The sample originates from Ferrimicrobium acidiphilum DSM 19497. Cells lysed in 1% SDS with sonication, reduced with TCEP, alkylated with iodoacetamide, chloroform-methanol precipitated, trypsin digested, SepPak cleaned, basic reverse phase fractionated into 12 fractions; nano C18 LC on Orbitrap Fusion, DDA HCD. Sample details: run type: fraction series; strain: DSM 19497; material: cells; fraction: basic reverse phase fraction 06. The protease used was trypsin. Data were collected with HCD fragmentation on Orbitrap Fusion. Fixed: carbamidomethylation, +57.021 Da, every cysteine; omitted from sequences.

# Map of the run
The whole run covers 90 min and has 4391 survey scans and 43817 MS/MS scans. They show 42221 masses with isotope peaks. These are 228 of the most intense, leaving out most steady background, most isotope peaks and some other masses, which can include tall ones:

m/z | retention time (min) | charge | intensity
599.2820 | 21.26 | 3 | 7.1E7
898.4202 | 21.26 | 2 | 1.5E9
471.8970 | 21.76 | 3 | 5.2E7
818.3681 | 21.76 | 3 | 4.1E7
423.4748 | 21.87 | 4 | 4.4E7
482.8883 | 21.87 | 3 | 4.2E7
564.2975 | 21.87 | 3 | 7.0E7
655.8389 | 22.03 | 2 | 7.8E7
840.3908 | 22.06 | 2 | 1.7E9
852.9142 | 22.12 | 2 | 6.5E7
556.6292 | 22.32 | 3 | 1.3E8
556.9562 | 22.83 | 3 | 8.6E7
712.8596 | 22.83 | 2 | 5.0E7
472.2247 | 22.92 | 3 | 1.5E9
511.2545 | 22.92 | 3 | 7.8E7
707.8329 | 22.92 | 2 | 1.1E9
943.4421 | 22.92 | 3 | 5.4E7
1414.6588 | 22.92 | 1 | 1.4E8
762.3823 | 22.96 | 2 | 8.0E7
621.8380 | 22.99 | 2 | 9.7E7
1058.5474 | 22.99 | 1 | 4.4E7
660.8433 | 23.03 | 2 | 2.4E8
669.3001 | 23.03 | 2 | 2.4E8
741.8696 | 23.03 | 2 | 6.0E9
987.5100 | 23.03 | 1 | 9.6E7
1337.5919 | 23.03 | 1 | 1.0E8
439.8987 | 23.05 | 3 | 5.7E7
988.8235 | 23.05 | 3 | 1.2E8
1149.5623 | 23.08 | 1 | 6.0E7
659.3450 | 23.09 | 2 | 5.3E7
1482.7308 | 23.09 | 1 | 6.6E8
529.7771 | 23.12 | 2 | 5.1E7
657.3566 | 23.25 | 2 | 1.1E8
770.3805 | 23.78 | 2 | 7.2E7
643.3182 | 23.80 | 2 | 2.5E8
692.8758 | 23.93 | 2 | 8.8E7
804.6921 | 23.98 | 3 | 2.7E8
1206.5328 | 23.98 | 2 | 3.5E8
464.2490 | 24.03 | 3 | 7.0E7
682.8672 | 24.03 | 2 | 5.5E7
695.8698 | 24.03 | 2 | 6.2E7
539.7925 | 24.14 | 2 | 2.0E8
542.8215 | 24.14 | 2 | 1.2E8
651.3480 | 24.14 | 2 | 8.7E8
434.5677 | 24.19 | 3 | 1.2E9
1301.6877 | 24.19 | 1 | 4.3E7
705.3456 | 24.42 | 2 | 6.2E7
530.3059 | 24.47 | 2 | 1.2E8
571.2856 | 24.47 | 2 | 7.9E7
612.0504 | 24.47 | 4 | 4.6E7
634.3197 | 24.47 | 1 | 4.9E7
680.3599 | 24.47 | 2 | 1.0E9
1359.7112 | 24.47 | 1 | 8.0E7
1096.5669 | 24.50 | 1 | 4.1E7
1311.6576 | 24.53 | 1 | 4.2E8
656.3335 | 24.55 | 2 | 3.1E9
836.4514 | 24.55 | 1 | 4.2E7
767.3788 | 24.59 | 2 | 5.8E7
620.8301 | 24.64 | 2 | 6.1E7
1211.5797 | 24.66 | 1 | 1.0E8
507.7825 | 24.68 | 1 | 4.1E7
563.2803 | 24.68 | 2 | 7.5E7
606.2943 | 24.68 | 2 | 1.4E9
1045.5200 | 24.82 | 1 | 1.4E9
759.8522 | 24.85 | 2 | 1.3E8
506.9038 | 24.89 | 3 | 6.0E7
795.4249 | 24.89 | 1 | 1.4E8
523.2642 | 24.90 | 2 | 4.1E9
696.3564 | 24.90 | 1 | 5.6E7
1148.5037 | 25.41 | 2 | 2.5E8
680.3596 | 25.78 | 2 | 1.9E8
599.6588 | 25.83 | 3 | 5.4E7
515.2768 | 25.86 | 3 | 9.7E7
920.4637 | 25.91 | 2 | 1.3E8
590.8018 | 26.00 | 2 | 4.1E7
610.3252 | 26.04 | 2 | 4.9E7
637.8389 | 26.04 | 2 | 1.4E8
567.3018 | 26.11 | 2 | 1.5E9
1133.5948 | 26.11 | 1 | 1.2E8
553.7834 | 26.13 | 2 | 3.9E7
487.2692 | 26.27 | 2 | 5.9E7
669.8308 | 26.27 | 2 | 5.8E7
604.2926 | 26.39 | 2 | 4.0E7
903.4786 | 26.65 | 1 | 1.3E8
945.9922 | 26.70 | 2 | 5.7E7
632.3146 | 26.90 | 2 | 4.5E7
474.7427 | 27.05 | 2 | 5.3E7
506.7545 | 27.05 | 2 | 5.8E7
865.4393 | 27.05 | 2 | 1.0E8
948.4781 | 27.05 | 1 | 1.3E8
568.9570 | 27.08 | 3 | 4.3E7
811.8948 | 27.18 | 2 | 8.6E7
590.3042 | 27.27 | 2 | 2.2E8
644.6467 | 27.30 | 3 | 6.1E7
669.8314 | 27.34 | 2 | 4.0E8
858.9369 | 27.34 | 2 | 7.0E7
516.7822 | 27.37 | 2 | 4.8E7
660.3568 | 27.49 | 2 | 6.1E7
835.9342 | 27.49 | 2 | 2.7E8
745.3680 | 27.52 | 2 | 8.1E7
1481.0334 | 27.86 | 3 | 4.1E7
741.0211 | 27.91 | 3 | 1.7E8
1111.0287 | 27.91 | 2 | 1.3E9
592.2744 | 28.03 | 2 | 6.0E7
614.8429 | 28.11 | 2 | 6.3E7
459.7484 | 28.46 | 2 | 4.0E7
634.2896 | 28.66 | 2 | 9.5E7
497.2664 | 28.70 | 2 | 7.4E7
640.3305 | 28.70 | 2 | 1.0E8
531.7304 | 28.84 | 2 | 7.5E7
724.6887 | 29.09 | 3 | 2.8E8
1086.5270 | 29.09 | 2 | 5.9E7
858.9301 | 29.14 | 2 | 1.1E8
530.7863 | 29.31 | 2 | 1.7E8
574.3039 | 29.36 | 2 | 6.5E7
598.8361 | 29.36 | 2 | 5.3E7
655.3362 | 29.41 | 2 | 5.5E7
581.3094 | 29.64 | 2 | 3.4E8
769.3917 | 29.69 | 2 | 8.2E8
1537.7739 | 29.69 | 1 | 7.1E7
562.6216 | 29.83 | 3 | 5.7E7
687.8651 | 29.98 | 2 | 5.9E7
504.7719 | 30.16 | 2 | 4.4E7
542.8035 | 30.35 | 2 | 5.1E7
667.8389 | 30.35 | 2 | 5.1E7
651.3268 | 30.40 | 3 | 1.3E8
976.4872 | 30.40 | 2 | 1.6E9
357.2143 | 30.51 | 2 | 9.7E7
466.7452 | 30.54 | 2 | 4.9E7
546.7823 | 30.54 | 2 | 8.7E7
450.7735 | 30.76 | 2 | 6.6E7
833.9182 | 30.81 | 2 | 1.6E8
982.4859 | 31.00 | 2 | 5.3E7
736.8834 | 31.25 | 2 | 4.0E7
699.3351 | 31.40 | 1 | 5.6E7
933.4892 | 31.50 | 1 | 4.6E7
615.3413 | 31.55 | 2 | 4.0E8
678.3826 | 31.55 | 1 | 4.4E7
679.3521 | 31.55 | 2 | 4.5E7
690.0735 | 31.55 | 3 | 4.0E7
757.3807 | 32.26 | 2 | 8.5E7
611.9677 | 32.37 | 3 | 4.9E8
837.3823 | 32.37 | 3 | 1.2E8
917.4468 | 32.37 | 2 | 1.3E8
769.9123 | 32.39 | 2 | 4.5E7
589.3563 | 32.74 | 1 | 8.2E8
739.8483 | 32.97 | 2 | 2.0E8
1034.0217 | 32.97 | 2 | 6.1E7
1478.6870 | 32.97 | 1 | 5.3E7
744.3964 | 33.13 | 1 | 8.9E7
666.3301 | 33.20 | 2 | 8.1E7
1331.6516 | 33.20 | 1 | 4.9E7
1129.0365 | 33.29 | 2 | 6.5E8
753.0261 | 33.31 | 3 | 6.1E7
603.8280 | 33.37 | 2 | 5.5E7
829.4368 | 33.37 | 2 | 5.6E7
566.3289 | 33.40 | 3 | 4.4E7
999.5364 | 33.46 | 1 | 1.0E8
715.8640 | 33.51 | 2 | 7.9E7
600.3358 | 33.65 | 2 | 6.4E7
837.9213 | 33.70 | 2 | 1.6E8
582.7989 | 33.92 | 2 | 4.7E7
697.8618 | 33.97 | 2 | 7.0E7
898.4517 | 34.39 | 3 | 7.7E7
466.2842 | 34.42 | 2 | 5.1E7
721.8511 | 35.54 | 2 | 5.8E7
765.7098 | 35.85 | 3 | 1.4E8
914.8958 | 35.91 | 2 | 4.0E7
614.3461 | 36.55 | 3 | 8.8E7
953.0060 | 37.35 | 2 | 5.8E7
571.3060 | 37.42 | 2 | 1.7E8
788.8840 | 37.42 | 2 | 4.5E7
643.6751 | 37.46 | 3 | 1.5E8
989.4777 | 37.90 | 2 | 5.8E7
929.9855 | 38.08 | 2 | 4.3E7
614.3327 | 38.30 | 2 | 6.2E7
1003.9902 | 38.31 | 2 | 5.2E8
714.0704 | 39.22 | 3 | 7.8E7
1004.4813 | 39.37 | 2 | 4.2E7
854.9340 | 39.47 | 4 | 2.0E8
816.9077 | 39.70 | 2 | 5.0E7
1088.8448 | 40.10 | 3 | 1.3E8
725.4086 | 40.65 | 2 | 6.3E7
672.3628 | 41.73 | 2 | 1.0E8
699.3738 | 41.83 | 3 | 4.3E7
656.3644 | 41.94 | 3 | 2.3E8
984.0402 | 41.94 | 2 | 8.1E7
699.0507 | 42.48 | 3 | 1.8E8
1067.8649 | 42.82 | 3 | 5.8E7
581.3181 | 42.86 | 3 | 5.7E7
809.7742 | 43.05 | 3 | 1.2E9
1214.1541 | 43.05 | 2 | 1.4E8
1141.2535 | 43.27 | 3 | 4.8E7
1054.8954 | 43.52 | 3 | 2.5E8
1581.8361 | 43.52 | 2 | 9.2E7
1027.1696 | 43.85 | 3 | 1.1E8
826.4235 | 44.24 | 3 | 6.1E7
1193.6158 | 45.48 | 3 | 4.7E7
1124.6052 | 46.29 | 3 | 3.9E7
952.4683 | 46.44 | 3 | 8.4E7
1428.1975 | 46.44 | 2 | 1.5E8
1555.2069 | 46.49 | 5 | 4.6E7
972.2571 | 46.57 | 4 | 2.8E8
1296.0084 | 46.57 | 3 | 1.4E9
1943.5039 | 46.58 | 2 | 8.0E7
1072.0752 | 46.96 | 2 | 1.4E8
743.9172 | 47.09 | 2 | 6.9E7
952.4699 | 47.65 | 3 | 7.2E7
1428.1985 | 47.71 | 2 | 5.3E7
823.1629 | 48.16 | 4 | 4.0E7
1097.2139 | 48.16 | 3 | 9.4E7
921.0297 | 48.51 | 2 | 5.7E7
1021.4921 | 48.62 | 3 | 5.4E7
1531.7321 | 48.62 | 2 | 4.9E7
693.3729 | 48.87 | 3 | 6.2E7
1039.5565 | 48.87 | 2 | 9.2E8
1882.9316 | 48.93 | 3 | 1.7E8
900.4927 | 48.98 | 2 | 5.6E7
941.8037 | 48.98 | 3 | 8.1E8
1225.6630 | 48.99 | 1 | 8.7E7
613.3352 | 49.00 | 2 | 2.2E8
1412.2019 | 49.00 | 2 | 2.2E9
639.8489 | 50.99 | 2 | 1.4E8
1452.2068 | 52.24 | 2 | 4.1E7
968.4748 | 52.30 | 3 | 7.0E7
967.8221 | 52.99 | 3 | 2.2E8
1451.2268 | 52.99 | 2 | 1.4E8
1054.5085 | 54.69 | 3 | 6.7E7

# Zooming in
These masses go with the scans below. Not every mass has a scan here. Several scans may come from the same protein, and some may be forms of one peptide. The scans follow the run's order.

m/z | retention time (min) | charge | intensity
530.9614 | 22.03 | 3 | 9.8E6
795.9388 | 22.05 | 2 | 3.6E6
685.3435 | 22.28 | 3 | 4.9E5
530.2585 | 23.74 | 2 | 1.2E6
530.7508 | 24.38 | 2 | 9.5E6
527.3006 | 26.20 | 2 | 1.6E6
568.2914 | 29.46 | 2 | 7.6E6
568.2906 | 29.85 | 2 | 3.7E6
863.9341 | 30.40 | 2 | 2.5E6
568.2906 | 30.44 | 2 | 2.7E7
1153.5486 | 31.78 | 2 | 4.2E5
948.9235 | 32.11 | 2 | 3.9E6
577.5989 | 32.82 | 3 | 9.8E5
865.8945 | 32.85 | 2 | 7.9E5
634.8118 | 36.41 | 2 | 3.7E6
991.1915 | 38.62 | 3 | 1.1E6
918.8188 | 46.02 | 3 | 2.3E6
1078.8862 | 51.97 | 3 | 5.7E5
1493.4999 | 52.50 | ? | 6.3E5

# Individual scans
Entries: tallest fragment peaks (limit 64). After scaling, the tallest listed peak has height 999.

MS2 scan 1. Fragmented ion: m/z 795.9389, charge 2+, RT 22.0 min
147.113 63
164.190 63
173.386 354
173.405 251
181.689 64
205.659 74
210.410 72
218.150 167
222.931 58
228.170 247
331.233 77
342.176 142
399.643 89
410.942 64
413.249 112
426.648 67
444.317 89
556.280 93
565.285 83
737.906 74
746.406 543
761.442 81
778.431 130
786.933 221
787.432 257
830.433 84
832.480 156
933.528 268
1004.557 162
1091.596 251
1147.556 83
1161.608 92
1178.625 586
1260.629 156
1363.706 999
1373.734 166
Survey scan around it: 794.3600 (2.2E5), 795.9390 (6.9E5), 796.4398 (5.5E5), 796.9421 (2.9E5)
Interpreted peaks:
m/z 147.113: y1
m/z 218.150: y2
m/z 228.170: b2
m/z 331.233: y3
m/z 413.249: b4
m/z 444.317: y4
m/z 565.285: b12-18^2
m/z 746.406: y15^2
m/z 761.442: y7
m/z 786.933: parent-18^2
m/z 787.432: parent-17^2
m/z 830.433: b9
m/z 832.480: y8
m/z 933.528: y9
m/z 1004.557: y10
m/z 1091.596: y11
m/z 1147.556: b12
m/z 1161.608: y12-17
m/z 1178.625: y12
m/z 1260.629: b13
m/z 1363.706: y14
m/z 1373.734: b14
Candidate: VKGQSSATAESTLLAK (secure, 99%)
From: non-specific serine/threonine protein kinase (pknB1, A0A0D8FTE6)

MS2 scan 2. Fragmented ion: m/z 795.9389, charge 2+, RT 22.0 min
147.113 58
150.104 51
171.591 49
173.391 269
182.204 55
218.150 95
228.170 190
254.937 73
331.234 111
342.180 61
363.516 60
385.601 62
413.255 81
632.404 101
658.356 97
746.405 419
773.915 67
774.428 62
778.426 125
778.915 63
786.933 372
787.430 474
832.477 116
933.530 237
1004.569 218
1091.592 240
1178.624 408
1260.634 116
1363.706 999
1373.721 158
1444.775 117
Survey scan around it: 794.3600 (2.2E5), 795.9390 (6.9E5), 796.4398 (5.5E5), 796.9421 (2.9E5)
The same precursor as scan 1 and at about the same time. Shared peaks include scan 1's y3, y8, y9, y10, y11, y12, y14 and y15^2.
Interpreted peaks:
m/z 147.113: y1
m/z 218.150: y2
m/z 228.170: b2
m/z 331.234: y3
m/z 413.255: b4
m/z 632.404: y6
m/z 658.356: b7
m/z 746.405: y15^2
m/z 786.933: parent-18^2
m/z 787.430: parent-17^2
m/z 832.477: y8
m/z 933.530: y9
m/z 1004.569: y10
m/z 1091.592: y11
m/z 1178.624: y12
m/z 1260.634: b13
m/z 1363.706: y14
m/z 1373.721: b14
m/z 1444.775: b15
Candidate: VKGQSSATAESTLLAK (secure, 99%)
From: non-specific serine/threonine protein kinase (pknB1, A0A0D8FTE6)

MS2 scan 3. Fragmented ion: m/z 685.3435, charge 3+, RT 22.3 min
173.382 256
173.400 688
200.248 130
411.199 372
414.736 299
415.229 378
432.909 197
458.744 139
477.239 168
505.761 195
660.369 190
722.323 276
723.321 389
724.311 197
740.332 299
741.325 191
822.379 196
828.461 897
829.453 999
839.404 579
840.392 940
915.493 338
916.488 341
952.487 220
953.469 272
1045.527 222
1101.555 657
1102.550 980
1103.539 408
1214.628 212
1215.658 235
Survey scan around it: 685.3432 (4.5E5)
Interpreted peaks:
m/z 414.736: y9^2
m/z 477.239: b10^2
m/z 660.369: y7
m/z 741.325: b8
m/z 822.379: b9-18
m/z 828.461: y9
m/z 840.392: b9
m/z 915.493: y10
m/z 953.469: b10
m/z 1101.555: y12
m/z 1214.628: y13
Candidate: HASASQ[+0.9840]GTVIGESPAAGQSVAK (favoured, 70%)
From: non-specific serine/threonine protein kinase (pknB1, A0A0D8FTE6), if the peptide is right

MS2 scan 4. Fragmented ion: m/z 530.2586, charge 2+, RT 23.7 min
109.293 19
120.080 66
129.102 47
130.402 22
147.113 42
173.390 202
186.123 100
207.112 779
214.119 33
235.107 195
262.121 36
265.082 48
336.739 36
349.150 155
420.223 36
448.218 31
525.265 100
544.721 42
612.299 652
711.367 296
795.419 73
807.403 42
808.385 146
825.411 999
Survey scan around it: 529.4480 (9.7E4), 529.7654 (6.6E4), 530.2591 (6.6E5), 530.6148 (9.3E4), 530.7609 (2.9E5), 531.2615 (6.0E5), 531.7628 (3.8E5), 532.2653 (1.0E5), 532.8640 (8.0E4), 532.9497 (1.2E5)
Interpreted peaks:
m/z 120.080: immonium F
m/z 129.102: y1-18
m/z 147.113: y1
m/z 186.123: NV-28 internal
m/z 207.112: a2
m/z 214.119: NV internal
m/z 235.107: b2
m/z 349.150: b3
m/z 420.223: a4
m/z 448.218: b4
m/z 525.265: y4
m/z 612.299: y5
m/z 711.367: y6
m/z 807.403: y7-18
m/z 808.385: y7-17
m/z 825.411: y7
Candidate: SFNVSTNYK (secure, 99%)
From: non-specific serine/threonine protein kinase (pknB1, A0A0D8FTE6)

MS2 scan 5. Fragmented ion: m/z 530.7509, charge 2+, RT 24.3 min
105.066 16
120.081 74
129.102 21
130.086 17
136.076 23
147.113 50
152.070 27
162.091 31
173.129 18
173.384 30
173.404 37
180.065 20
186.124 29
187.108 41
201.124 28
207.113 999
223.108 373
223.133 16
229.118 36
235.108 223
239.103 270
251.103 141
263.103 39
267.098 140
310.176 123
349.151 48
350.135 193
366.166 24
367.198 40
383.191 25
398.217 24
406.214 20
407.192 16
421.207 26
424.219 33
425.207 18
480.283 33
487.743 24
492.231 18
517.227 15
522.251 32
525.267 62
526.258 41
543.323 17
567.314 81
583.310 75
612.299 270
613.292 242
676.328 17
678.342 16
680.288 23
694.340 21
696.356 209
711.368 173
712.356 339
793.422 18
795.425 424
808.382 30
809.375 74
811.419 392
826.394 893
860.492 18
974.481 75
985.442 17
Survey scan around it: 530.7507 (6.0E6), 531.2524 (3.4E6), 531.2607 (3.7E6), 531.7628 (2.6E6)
Against scan 4, this peptide measures about 0.98 Da heavier. Shared peaks include scan 4's b2, y1, y4, y5 and y6. Moved by the same mass: that scan's b3 to 350.135, y7 to 826.394.
Interpreted peaks:
m/z 120.081: immonium F
m/z 129.102: y1-18
m/z 130.086: y1-17
m/z 136.076: immonium Y
m/z 147.113: y1
m/z 187.108: VS internal
m/z 207.113: a2
m/z 235.108: b2
m/z 263.103: FN[+0.9840] internal
m/z 310.176: y2
m/z 350.135: b3
m/z 407.192: y3-17
m/z 424.219: y3
m/z 525.267: y4
m/z 612.299: y5
m/z 694.340: y6-17
m/z 711.368: y6
m/z 808.382: y7-18
m/z 809.375: y7-17
m/z 826.394: y7
Candidate: SFN[+0.9840]VSTNYK (probable, 95%)
From: non-specific serine/threonine protein kinase (pknB1, A0A0D8FTE6)

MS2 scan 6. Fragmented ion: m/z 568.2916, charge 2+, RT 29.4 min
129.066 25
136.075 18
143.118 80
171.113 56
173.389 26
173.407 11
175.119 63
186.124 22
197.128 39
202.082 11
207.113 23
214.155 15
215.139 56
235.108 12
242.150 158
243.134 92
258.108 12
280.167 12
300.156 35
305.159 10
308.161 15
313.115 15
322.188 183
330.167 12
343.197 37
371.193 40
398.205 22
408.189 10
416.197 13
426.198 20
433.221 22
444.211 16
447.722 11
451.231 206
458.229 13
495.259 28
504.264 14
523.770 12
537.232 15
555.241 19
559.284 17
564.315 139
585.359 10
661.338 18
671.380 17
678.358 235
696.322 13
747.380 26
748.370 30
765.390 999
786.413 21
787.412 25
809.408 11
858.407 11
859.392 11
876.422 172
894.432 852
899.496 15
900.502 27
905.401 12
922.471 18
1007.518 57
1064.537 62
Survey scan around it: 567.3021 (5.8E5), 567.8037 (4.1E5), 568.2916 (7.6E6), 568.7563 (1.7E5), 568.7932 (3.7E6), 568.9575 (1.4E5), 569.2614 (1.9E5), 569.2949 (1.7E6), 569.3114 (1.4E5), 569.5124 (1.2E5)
Interpreted peaks:
m/z 129.066: b2
m/z 143.118: GL-28 internal
m/z 171.113: GL internal
m/z 175.119: y1
m/z 202.082: SN internal
m/z 214.155: a3
m/z 215.139: LQ[+0.9840]-28 internal
m/z 242.150: b3
m/z 243.134: LQ[+0.9840] internal
m/z 300.156: GLQ[+0.9840] internal
m/z 305.159: y2-17
m/z 322.188: y2
m/z 330.167: LQ[+0.9840]S internal
m/z 343.197: a4
m/z 371.193: b4
m/z 433.221: y3-18
m/z 444.211: LQ[+0.9840]SN internal
m/z 447.722: y7^2
m/z 451.231: y3
m/z 458.229: b5
m/z 495.259: y8-18^2
m/z 504.264: y8^2
m/z 523.770: y9-18^2
m/z 555.241: b6-17
m/z 559.284: parent-18^2
m/z 564.315: y4
m/z 661.338: y5-17
m/z 678.358: y5
m/z 747.380: y6-18
m/z 748.370: y6-17
m/z 765.390: y6
m/z 876.422: y7-18
m/z 894.432: y7
m/z 1007.518: y8
m/z 1064.537: y9
Candidate: AGLQ[+0.9840]SNIQ[+0.9840]FR (secure, 99%)
From: non-specific serine/threonine protein kinase (pknB1, A0A0D8FTE6)

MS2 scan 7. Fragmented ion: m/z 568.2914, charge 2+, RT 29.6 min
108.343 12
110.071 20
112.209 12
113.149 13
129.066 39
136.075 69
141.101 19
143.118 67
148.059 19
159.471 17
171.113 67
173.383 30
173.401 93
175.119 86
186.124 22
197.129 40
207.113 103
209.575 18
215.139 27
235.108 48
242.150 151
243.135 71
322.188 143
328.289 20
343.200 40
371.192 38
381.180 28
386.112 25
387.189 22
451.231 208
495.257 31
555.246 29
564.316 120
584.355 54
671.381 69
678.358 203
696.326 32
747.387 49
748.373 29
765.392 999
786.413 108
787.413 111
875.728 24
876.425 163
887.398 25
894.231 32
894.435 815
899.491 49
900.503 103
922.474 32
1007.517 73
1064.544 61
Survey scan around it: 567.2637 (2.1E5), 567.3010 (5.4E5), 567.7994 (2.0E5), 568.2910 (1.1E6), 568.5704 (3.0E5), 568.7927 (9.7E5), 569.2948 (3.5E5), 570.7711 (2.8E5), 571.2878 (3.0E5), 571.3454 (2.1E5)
Same precursor as scan 6 and at about the same time. Shared peaks include that scan's y2, y3, y4, y5, y6, y7, y8 and y9.
Interpreted peaks:
m/z 129.066: b2
m/z 143.118: GL-28 internal
m/z 171.113: GL internal
m/z 175.119: y1
m/z 215.139: LQ[+0.9840]-28 internal
m/z 242.150: b3
m/z 243.135: LQ[+0.9840] internal
m/z 322.188: y2
m/z 343.200: a4
m/z 371.192: b4
m/z 387.189: GLQ[+0.9840]S internal
m/z 451.231: y3
m/z 495.257: y8-18^2
m/z 555.246: b6-17
m/z 564.316: y4
m/z 678.358: y5
m/z 747.387: y6-18
m/z 765.392: y6
m/z 876.425: y7-18
m/z 894.435: y7
m/z 1007.517: y8
m/z 1064.544: y9
Candidate: AGLQ[+0.9840]SNIQ[+0.9840]FR (secure, 99%)
From: non-specific serine/threonine protein kinase (pknB1, A0A0D8FTE6)

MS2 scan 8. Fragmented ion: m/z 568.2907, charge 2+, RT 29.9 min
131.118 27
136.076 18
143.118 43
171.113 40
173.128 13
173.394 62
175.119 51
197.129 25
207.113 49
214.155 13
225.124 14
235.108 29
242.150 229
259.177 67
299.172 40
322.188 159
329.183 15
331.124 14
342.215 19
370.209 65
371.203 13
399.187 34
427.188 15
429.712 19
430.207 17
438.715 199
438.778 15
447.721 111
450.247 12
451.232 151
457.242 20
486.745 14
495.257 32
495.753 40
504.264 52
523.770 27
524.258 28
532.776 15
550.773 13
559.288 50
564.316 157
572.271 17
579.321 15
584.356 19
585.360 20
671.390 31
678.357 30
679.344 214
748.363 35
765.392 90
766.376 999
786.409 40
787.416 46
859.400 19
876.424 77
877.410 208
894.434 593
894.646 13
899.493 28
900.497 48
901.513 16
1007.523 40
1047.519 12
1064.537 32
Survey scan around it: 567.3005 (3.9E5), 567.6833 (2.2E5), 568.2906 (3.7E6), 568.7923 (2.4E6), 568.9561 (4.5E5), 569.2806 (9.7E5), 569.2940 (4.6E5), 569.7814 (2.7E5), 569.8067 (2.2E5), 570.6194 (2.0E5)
Same precursor as scan 7 and at about the same time. A modification may sit on another residue here, which would move the fragments between the two sites. Shared peaks include scan 7's b3, y1, y2, y3, y4, y7, y8 and y9.
Interpreted peaks:
m/z 143.118: GL-28 internal
m/z 171.113: GL internal
m/z 175.119: y1
m/z 214.155: a3
m/z 242.150: b3
m/z 299.172: GLQ internal
m/z 322.188: y2
m/z 329.183: LQS internal
m/z 331.124: QSN[+0.9840] internal
m/z 342.215: a4
m/z 370.209: b4
m/z 438.715: y7-18^2
m/z 447.721: y7^2
m/z 451.232: y3
m/z 457.242: b5
m/z 495.257: y8-18^2
m/z 495.753: y8-17^2
m/z 504.264: y8^2
m/z 523.770: y9-18^2
m/z 524.258: y9-17^2
m/z 532.776: y9^2
m/z 559.288: parent-18^2
m/z 564.316: y4
m/z 572.271: b6
m/z 679.344: y5
m/z 748.363: y6-18
m/z 766.376: y6
m/z 876.424: y7-18
m/z 877.410: y7-17
m/z 894.434: y7
m/z 1007.523: y8
m/z 1047.519: y9-17
m/z 1064.537: y9
Candidate: AGLQSN[+0.9840]IQ[+0.9840]FR (secure, 99%)
From: non-specific serine/threonine protein kinase (pknB1, A0A0D8FTE6)

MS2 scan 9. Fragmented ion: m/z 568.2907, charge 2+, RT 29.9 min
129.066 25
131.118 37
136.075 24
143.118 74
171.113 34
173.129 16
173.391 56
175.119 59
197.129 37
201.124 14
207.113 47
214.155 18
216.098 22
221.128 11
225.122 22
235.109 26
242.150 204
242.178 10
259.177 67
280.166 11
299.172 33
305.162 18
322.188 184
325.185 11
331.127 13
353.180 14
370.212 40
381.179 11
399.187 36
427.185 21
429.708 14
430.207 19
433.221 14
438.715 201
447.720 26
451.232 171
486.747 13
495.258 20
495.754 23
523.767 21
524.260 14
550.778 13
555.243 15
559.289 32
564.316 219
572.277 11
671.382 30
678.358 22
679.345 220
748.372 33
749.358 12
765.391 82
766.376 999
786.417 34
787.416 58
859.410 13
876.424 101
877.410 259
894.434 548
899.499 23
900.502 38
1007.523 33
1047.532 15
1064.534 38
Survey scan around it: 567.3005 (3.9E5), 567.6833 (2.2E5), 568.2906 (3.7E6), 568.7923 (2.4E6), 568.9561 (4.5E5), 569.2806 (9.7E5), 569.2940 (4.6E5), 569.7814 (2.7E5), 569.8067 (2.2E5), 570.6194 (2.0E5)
The same precursor as scan 8 and at about the same time. The peaks in common include scan 8's y3, y4, y5, y6, y7, y7^2, y8 and y9.
Interpreted peaks:
m/z 129.066: b2
m/z 143.118: GL-28 internal
m/z 171.113: GL internal
m/z 175.119: y1
m/z 214.155: a3
m/z 216.098: QS internal
m/z 242.150: b3
m/z 299.172: GLQ internal
m/z 305.162: y2-17
m/z 322.188: y2
m/z 331.127: QSN[+0.9840] internal
m/z 353.180: b4-17
m/z 370.212: b4
m/z 433.221: y3-18
m/z 438.715: y7-18^2
m/z 447.720: y7^2
m/z 451.232: y3
m/z 495.258: y8-18^2
m/z 495.754: y8-17^2
m/z 523.767: y9-18^2
m/z 524.260: y9-17^2
m/z 555.243: b6-17
m/z 559.289: parent-18^2
m/z 564.316: y4
m/z 572.277: b6
m/z 679.345: y5
m/z 748.372: y6-18
m/z 749.358: y6-17
m/z 766.376: y6
m/z 876.424: y7-18
m/z 877.410: y7-17
m/z 894.434: y7
m/z 1007.523: y8
m/z 1064.534: y9
Candidate: AGLQSN[+0.9840]IQ[+0.9840]FR (secure, 98%)
From: non-specific serine/threonine protein kinase (pknB1, A0A0D8FTE6)

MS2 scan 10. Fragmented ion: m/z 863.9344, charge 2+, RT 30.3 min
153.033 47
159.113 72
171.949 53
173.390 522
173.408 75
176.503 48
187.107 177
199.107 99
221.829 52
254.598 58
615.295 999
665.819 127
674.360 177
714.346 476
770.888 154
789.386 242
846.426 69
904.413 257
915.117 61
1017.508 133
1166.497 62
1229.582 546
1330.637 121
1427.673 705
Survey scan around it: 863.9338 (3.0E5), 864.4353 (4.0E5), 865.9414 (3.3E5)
Interpreted peaks:
m/z 159.113: a2
m/z 187.107: b2
m/z 199.107: PT internal
m/z 615.295: y11^2
m/z 665.819: y12^2
m/z 674.360: y6
m/z 714.346: y13^2
m/z 770.888: y14^2
m/z 789.386: y7
m/z 904.413: y8
m/z 1017.508: y9
m/z 1229.582: y11
m/z 1330.637: y12
m/z 1427.673: y13
Candidate: SVIPTPDIDN[+0.9840]GQVQSR (secure, 98%)
From: Phage-like baseplate assembly protein (FEAC_27600, A0A0D8FQF9)

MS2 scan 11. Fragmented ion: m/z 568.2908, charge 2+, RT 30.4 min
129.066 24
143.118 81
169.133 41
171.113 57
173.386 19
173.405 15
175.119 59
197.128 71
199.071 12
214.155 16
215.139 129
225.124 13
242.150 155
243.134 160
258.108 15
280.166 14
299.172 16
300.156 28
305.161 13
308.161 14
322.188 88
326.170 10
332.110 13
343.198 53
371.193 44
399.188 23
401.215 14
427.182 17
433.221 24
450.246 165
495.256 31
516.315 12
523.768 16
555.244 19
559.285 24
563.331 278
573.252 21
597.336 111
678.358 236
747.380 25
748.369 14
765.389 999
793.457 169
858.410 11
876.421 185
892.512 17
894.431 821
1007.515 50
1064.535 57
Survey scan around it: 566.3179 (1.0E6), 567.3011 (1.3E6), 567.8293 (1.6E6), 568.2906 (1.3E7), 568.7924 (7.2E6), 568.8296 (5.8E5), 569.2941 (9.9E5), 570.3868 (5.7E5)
Same precursor as scan 8. A modification may sit on another residue here, which would move the fragments between the two sites. The peaks in common include that scan's b3, y1, y2, y7, y8 and y9.
Interpreted peaks:
m/z 129.066: b2
m/z 143.118: GL-28 internal
m/z 171.113: GL internal
m/z 175.119: y1
m/z 214.155: a3
m/z 215.139: LQ[+0.9840]-28 internal
m/z 242.150: b3
m/z 243.134: LQ[+0.9840] internal
m/z 300.156: GLQ[+0.9840] internal
m/z 305.161: y2-17
m/z 322.188: y2
m/z 332.110: Q[+0.9840]SN[+0.9840] internal
m/z 343.198: a4
m/z 371.193: b4
m/z 433.221: y3-17
m/z 450.246: y3
m/z 495.256: y8-18^2
m/z 523.768: y9-18^2
m/z 555.244: b6-18
m/z 559.285: parent-18^2
m/z 563.331: y4
m/z 573.252: b6
m/z 678.358: y5
m/z 747.380: y6-18
m/z 748.369: y6-17
m/z 765.389: y6
m/z 876.421: y7-18
m/z 894.431: y7
m/z 1007.515: y8
m/z 1064.535: y9
Candidate: AGLQ[+0.9840]SN[+0.9840]IQFR (secure, 99%)
From: non-specific serine/threonine protein kinase (pknB1, A0A0D8FTE6)

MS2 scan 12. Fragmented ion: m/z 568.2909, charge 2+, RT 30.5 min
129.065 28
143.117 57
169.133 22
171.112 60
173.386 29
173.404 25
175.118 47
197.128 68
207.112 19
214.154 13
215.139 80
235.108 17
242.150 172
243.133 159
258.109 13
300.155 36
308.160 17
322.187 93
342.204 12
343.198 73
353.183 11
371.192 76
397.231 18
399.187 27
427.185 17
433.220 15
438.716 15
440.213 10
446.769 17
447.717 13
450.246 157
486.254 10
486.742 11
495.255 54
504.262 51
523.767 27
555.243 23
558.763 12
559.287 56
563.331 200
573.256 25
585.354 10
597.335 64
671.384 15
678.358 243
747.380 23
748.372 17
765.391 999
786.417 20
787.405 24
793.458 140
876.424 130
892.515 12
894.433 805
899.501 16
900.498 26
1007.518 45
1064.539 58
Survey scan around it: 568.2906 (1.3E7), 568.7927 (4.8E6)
The same precursor as scan 11 and at about the same time. The peaks in common include scan 11's y2, y3, y4, y5, y6, y7, y8 and y9.
Interpreted peaks:
m/z 129.065: b2
m/z 143.117: GL-28 internal
m/z 171.112: GL internal
m/z 175.118: y1
m/z 214.154: a3
m/z 215.139: LQ[+0.9840]-28 internal
m/z 242.150: b3
m/z 243.133: LQ[+0.9840] internal
m/z 300.155: GLQ[+0.9840] internal
m/z 322.187: y2
m/z 343.198: a4
m/z 353.183: b4-18
m/z 371.192: b4
m/z 433.220: y3-17
m/z 438.716: y7-18^2
m/z 440.213: b5-18
m/z 447.717: y7^2
m/z 450.246: y3
m/z 495.255: y8-18^2
m/z 504.262: y8^2
m/z 523.767: y9-18^2
m/z 555.243: b6-18
m/z 559.287: parent-18^2
m/z 563.331: y4
m/z 573.256: b6
m/z 678.358: y5
m/z 747.380: y6-18
m/z 765.391: y6
m/z 876.424: y7-18
m/z 894.433: y7
m/z 1007.518: y8
m/z 1064.539: y9
Candidate: AGLQ[+0.9840]SN[+0.9840]IQFR (secure, 99%)
From: non-specific serine/threonine protein kinase (pknB1, A0A0D8FTE6)

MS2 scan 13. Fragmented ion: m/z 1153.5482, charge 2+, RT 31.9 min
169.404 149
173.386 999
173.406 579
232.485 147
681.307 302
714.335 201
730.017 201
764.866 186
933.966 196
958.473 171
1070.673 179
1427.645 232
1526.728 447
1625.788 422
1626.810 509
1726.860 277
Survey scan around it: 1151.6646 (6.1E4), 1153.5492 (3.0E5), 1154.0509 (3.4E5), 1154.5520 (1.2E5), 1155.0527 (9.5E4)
Interpreted peaks:
m/z 681.307: y8
m/z 714.335: b12^2
m/z 933.966: b17-18^2
m/z 1427.645: b12
m/z 1526.728: b13
m/z 1625.788: b14
m/z 1726.860: b15
Candidate: VVVDGWNRDEQEVVTGTASSAS (uncertain, 60%)
From: Phage-like baseplate assembly protein (FEAC_27600, A0A0D8FQF9), if the peptide is right

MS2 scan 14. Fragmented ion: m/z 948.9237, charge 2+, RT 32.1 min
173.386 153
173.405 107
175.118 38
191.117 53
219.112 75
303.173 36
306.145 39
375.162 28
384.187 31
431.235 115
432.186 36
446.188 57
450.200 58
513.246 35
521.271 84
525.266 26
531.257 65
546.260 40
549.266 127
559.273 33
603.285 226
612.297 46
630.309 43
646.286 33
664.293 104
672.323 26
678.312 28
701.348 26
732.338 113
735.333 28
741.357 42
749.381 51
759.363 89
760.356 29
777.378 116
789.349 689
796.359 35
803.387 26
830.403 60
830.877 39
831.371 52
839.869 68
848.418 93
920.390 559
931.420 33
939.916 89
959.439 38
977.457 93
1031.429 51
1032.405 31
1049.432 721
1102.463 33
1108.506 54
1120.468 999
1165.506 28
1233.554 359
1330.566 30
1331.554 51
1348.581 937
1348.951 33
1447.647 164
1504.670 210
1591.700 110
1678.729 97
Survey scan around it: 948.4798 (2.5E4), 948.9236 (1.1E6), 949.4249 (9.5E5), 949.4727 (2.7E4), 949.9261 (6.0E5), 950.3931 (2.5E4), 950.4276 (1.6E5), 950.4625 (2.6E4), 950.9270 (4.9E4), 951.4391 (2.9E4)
Interpreted peaks:
m/z 175.118: y1
m/z 191.117: a2
m/z 219.112: b2
m/z 306.145: b3
m/z 375.162: b4-18
m/z 431.235: y3
m/z 432.186: b5-18
m/z 450.200: b5
m/z 521.271: a6
m/z 531.257: b6-18
m/z 546.260: y4
m/z 549.266: b6
m/z 603.285: y5
m/z 646.286: b7-18
m/z 664.293: b7
m/z 749.381: a8
m/z 759.363: b8-18
m/z 777.378: b8
m/z 789.349: y7
m/z 796.359: y15^2
m/z 830.403: b9-18
m/z 839.869: y16^2
m/z 848.418: b9
m/z 920.390: y8
m/z 939.916: parent-18^2
m/z 959.439: b10-18
m/z 977.457: b10
m/z 1031.429: y9-18
m/z 1032.405: y9-17
m/z 1049.432: y9
m/z 1102.463: y10-18
m/z 1108.506: b11
m/z 1120.468: y10
m/z 1233.554: y11
m/z 1330.566: y12-18
m/z 1331.554: y12-17
m/z 1348.581: y12
m/z 1447.647: y13
m/z 1504.670: y14
m/z 1591.700: y15
m/z 1678.729: y16
Candidate: AFSSGVDLAEMGEGDQQR (secure, 99%)
From: Putative enoyl-CoA hydratase echA8 (echA83, A0A0D8FVV3)

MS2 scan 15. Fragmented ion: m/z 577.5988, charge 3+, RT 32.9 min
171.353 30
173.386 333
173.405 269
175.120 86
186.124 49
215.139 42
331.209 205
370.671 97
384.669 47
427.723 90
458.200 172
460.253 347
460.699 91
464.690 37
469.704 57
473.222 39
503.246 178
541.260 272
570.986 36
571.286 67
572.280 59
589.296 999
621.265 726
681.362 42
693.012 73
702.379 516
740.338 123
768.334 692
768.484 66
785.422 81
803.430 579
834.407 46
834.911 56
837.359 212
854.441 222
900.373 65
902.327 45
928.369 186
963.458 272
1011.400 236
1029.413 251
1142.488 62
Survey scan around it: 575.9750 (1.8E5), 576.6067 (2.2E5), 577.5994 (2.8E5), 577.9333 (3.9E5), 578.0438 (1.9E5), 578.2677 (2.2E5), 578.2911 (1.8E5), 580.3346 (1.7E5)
Interpreted peaks:
m/z 175.120: y1
m/z 215.139: TL internal
m/z 331.209: y3
m/z 384.669: b6^2
m/z 458.200: b4
m/z 460.253: y4
m/z 464.690: b7^2
m/z 473.222: y8-18^2
m/z 571.286: y5-18
m/z 589.296: y5
m/z 621.265: b5
m/z 702.379: y6
m/z 740.338: a6
m/z 768.334: b6
m/z 785.422: y7-18
m/z 803.430: y7
m/z 900.373: a7
m/z 928.369: b7
m/z 963.458: y8
m/z 1011.400: b8-18
m/z 1029.413: b8
m/z 1142.488: b9
Candidate: DRADYFCTLEEGVR (secure, 99%)
From: Benzoyl-CoA-dihydrodiol lyase (boxC, A0A0D8FXP5)

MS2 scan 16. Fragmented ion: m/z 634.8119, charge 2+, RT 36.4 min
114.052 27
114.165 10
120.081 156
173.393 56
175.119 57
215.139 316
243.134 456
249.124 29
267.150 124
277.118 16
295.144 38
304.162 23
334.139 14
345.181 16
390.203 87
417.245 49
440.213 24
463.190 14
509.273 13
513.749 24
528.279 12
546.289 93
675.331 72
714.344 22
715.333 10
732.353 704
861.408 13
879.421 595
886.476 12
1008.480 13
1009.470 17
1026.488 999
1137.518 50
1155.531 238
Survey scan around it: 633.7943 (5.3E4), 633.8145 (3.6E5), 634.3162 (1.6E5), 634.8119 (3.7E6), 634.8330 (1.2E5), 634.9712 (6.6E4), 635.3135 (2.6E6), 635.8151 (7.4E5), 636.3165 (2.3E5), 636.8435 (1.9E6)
Interpreted peaks:
m/z 120.081: immonium F
m/z 175.119: y1
m/z 215.139: a2
m/z 243.134: b2
m/z 249.124: EF-28 internal
m/z 267.150: FF-28 internal
m/z 277.118: EF internal
m/z 295.144: FF internal
m/z 304.162: y2
m/z 334.139: FGE internal
m/z 390.203: b3
m/z 417.245: y3
m/z 440.213: y7^2
m/z 513.749: y8^2
m/z 528.279: y4-18
m/z 546.289: y4
m/z 675.331: y5
m/z 714.344: y6-18
m/z 715.333: y6-17
m/z 732.353: y6
m/z 861.408: y7-18
m/z 879.421: y7
m/z 1008.480: y8-18
m/z 1009.470: y8-17
m/z 1026.488: y8
m/z 1137.518: y9-18
m/z 1155.531: y9
Candidate: IEFFGEEIER (secure, 99%)
From: UvrABC system protein B (uvrB2, A0A0D8FUI3)

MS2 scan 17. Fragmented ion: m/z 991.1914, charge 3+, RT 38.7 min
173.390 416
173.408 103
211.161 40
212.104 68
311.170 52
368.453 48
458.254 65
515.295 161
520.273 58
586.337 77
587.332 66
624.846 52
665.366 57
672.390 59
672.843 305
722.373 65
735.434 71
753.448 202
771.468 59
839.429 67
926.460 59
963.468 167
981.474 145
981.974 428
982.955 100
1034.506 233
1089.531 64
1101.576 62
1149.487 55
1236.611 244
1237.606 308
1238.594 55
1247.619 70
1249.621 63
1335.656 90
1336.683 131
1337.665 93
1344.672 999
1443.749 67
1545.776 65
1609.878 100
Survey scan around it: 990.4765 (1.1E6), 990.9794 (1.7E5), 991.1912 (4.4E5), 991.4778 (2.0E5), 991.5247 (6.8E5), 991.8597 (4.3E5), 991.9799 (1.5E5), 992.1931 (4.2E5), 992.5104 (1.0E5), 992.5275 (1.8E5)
Interpreted peaks:
m/z 212.104: PN internal
m/z 311.170: VPN internal
m/z 458.254: b5
m/z 520.273: y5
m/z 672.390: b7
m/z 672.843: y14^2
m/z 722.373: y15^2
m/z 753.448: b8-18
m/z 771.468: b8
m/z 963.468: y10
m/z 1034.506: y11
m/z 1247.619: y13
m/z 1344.672: y14
m/z 1443.749: y15
m/z 1609.878: b17-18
Candidate: GSTVILTVSSGPSQLTVPNVAGDSLATASNK (probable, 90%)
From: non-specific serine/threonine protein kinase (pknB1, A0A0D8FTE6)

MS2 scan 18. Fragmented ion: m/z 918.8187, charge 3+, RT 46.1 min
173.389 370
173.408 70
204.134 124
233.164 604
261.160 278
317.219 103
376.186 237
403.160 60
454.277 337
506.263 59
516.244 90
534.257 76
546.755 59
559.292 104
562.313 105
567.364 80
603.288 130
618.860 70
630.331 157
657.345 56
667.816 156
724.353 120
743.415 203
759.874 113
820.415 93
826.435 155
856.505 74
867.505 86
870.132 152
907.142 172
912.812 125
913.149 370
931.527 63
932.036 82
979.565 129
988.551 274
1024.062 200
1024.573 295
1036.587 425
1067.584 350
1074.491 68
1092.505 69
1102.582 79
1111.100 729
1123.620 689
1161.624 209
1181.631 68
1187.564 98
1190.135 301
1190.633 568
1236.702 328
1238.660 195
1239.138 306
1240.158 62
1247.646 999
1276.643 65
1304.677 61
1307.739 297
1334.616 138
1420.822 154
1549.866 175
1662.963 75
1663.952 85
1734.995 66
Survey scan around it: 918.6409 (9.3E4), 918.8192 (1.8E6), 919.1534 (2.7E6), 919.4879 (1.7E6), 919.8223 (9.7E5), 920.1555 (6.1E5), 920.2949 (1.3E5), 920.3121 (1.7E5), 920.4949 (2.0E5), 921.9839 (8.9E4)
Interpreted peaks:
m/z 204.134: y2
m/z 233.164: a2
m/z 261.160: b2
m/z 317.219: y3
m/z 376.186: b3
m/z 454.277: y4
m/z 506.263: a5
m/z 516.244: b5-18
m/z 534.257: b5
m/z 562.313: y11^2
m/z 567.364: y5
m/z 618.860: y12^2
m/z 867.505: y17^2
m/z 912.812: parent-18^3
m/z 913.149: parent-17^3
m/z 931.527: y18^2
m/z 932.036: y18^2+i
m/z 979.565: y9
m/z 988.551: y19^2
m/z 1024.062: y20^2
m/z 1024.573: y20^2+i
m/z 1036.587: y10
m/z 1067.584: y21^2
m/z 1074.491: b11-18
m/z 1092.505: b11
m/z 1102.582: y22-17^2
m/z 1111.100: y22^2
m/z 1123.620: y11
m/z 1161.624: y23^2
m/z 1181.631: y24-17^2
m/z 1187.564: b12-18
m/z 1190.135: y24^2
m/z 1190.633: y24^2+i
m/z 1236.702: y12
m/z 1238.660: y25-18^2
m/z 1239.138: y25-17^2
m/z 1247.646: y25^2
m/z 1304.677: b26^2
m/z 1307.739: y13
m/z 1334.616: b13
m/z 1420.822: y14
m/z 1549.866: y15
m/z 1662.963: y16
Candidate: FLDGTSSANQAIELALSGGQNLIHLGK (secure, 99%)
From: Phage-like baseplate assembly protein (FEAC_27600, A0A0D8FQF9)

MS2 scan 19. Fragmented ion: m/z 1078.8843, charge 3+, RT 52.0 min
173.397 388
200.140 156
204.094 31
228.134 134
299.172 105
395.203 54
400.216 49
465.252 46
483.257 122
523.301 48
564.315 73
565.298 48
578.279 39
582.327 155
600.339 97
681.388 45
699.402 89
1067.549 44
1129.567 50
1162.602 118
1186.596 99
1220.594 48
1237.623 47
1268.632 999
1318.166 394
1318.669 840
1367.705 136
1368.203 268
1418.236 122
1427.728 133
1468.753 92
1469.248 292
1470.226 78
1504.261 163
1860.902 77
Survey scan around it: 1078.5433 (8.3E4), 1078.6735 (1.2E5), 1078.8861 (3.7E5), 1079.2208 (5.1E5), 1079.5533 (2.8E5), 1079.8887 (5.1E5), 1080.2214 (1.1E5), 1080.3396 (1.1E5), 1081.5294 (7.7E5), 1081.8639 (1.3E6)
Interpreted peaks:
m/z 200.140: a2
m/z 228.134: b2
m/z 299.172: b3
m/z 395.203: y3
m/z 400.216: b4
m/z 465.252: AFFV internal
m/z 483.257: b5-18
m/z 523.301: y4
m/z 582.327: b6-18
m/z 600.339: b6
m/z 681.388: b7-18
m/z 699.402: b7
m/z 1129.567: b11
m/z 1162.602: y22^2
m/z 1186.596: y11
m/z 1268.632: y24^2
m/z 1318.166: y25^2
m/z 1318.669: y25^2+i
m/z 1367.705: y26^2
m/z 1368.203: y26^2+i
m/z 1418.236: y27^2
m/z 1427.728: y14
m/z 1468.753: y28^2
m/z 1469.248: y28^2+i
m/z 1504.261: y29^2
Candidate: NIATTVVPDAFFVGEFVGAIGSGYIADKYGR (probable, 90%)
From: Inner membrane metabolite transport protein YdjE (ydjE, A0A0D8FVL2)

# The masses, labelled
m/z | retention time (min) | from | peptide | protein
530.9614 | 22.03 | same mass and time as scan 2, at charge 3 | VKGQSSATAESTLLAK | pknB1
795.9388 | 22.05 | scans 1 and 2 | VKGQSSATAESTLLAK | pknB1
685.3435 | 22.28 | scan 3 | HASASQ[+0.9840]GTVIGESPAAGQSVAK (uncertain) | pknB1, if the peptide is right
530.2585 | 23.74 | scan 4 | SFNVSTNYK | pknB1
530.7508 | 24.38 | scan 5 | SFN[+0.9840]VSTNYK | pknB1
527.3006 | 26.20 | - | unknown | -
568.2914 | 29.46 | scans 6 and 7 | AGLQ[+0.9840]SNIQ[+0.9840]FR | pknB1
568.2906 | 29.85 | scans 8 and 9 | AGLQSN[+0.9840]IQ[+0.9840]FR | pknB1
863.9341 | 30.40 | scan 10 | SVIPTPDIDN[+0.9840]GQVQSR | Phage-like baseplate assembly protein (A0A0D8FQF9)
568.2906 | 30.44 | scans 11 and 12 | AGLQ[+0.9840]SN[+0.9840]IQFR | pknB1
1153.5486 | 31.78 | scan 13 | VVVDGWNRDEQEVVTGTASSAS (uncertain) | Phage-like baseplate assembly protein (A0A0D8FQF9), if the peptide is right
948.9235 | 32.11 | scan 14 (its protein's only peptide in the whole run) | AFSSGVDLAEMGEGDQQR | echA83 (rests on one peptide)
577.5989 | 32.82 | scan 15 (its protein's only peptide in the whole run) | DRADYFCTLEEGVR | boxC (rests on one peptide)
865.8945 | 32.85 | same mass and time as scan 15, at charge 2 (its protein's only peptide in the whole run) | DRADYFCTLEEGVR | boxC (rests on one peptide)
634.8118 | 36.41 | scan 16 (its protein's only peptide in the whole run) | IEFFGEEIER | uvrB2 (rests on one peptide)
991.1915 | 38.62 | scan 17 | GSTVILTVSSGPSQLTVPNVAGDSLATASNK | pknB1
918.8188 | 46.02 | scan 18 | FLDGTSSANQAIELALSGGQNLIHLGK | Phage-like baseplate assembly protein (A0A0D8FQF9)
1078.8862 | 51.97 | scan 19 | NIATTVVPDAFFVGEFVGAIGSGYIADKYGR | ydjE
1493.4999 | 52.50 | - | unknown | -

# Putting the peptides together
- Scans 1, 2, 4, 5, 6, 7, 8, 9, 11, 12 and 17: 4 peptides of non-specific serine/threonine protein kinase (pknB1, A0A0D8FTE6). These scans cover residues 393-402, 444-468 and 491-521 of its 660 residues. Scan 3 may belong here too.
- Scans 10 and 18: 2 peptides of Phage-like baseplate assembly protein (FEAC_27600, A0A0D8FQF9). These scans cover residues 440-455 and 467-493 of its 586 residues. Scan 13 may belong here too.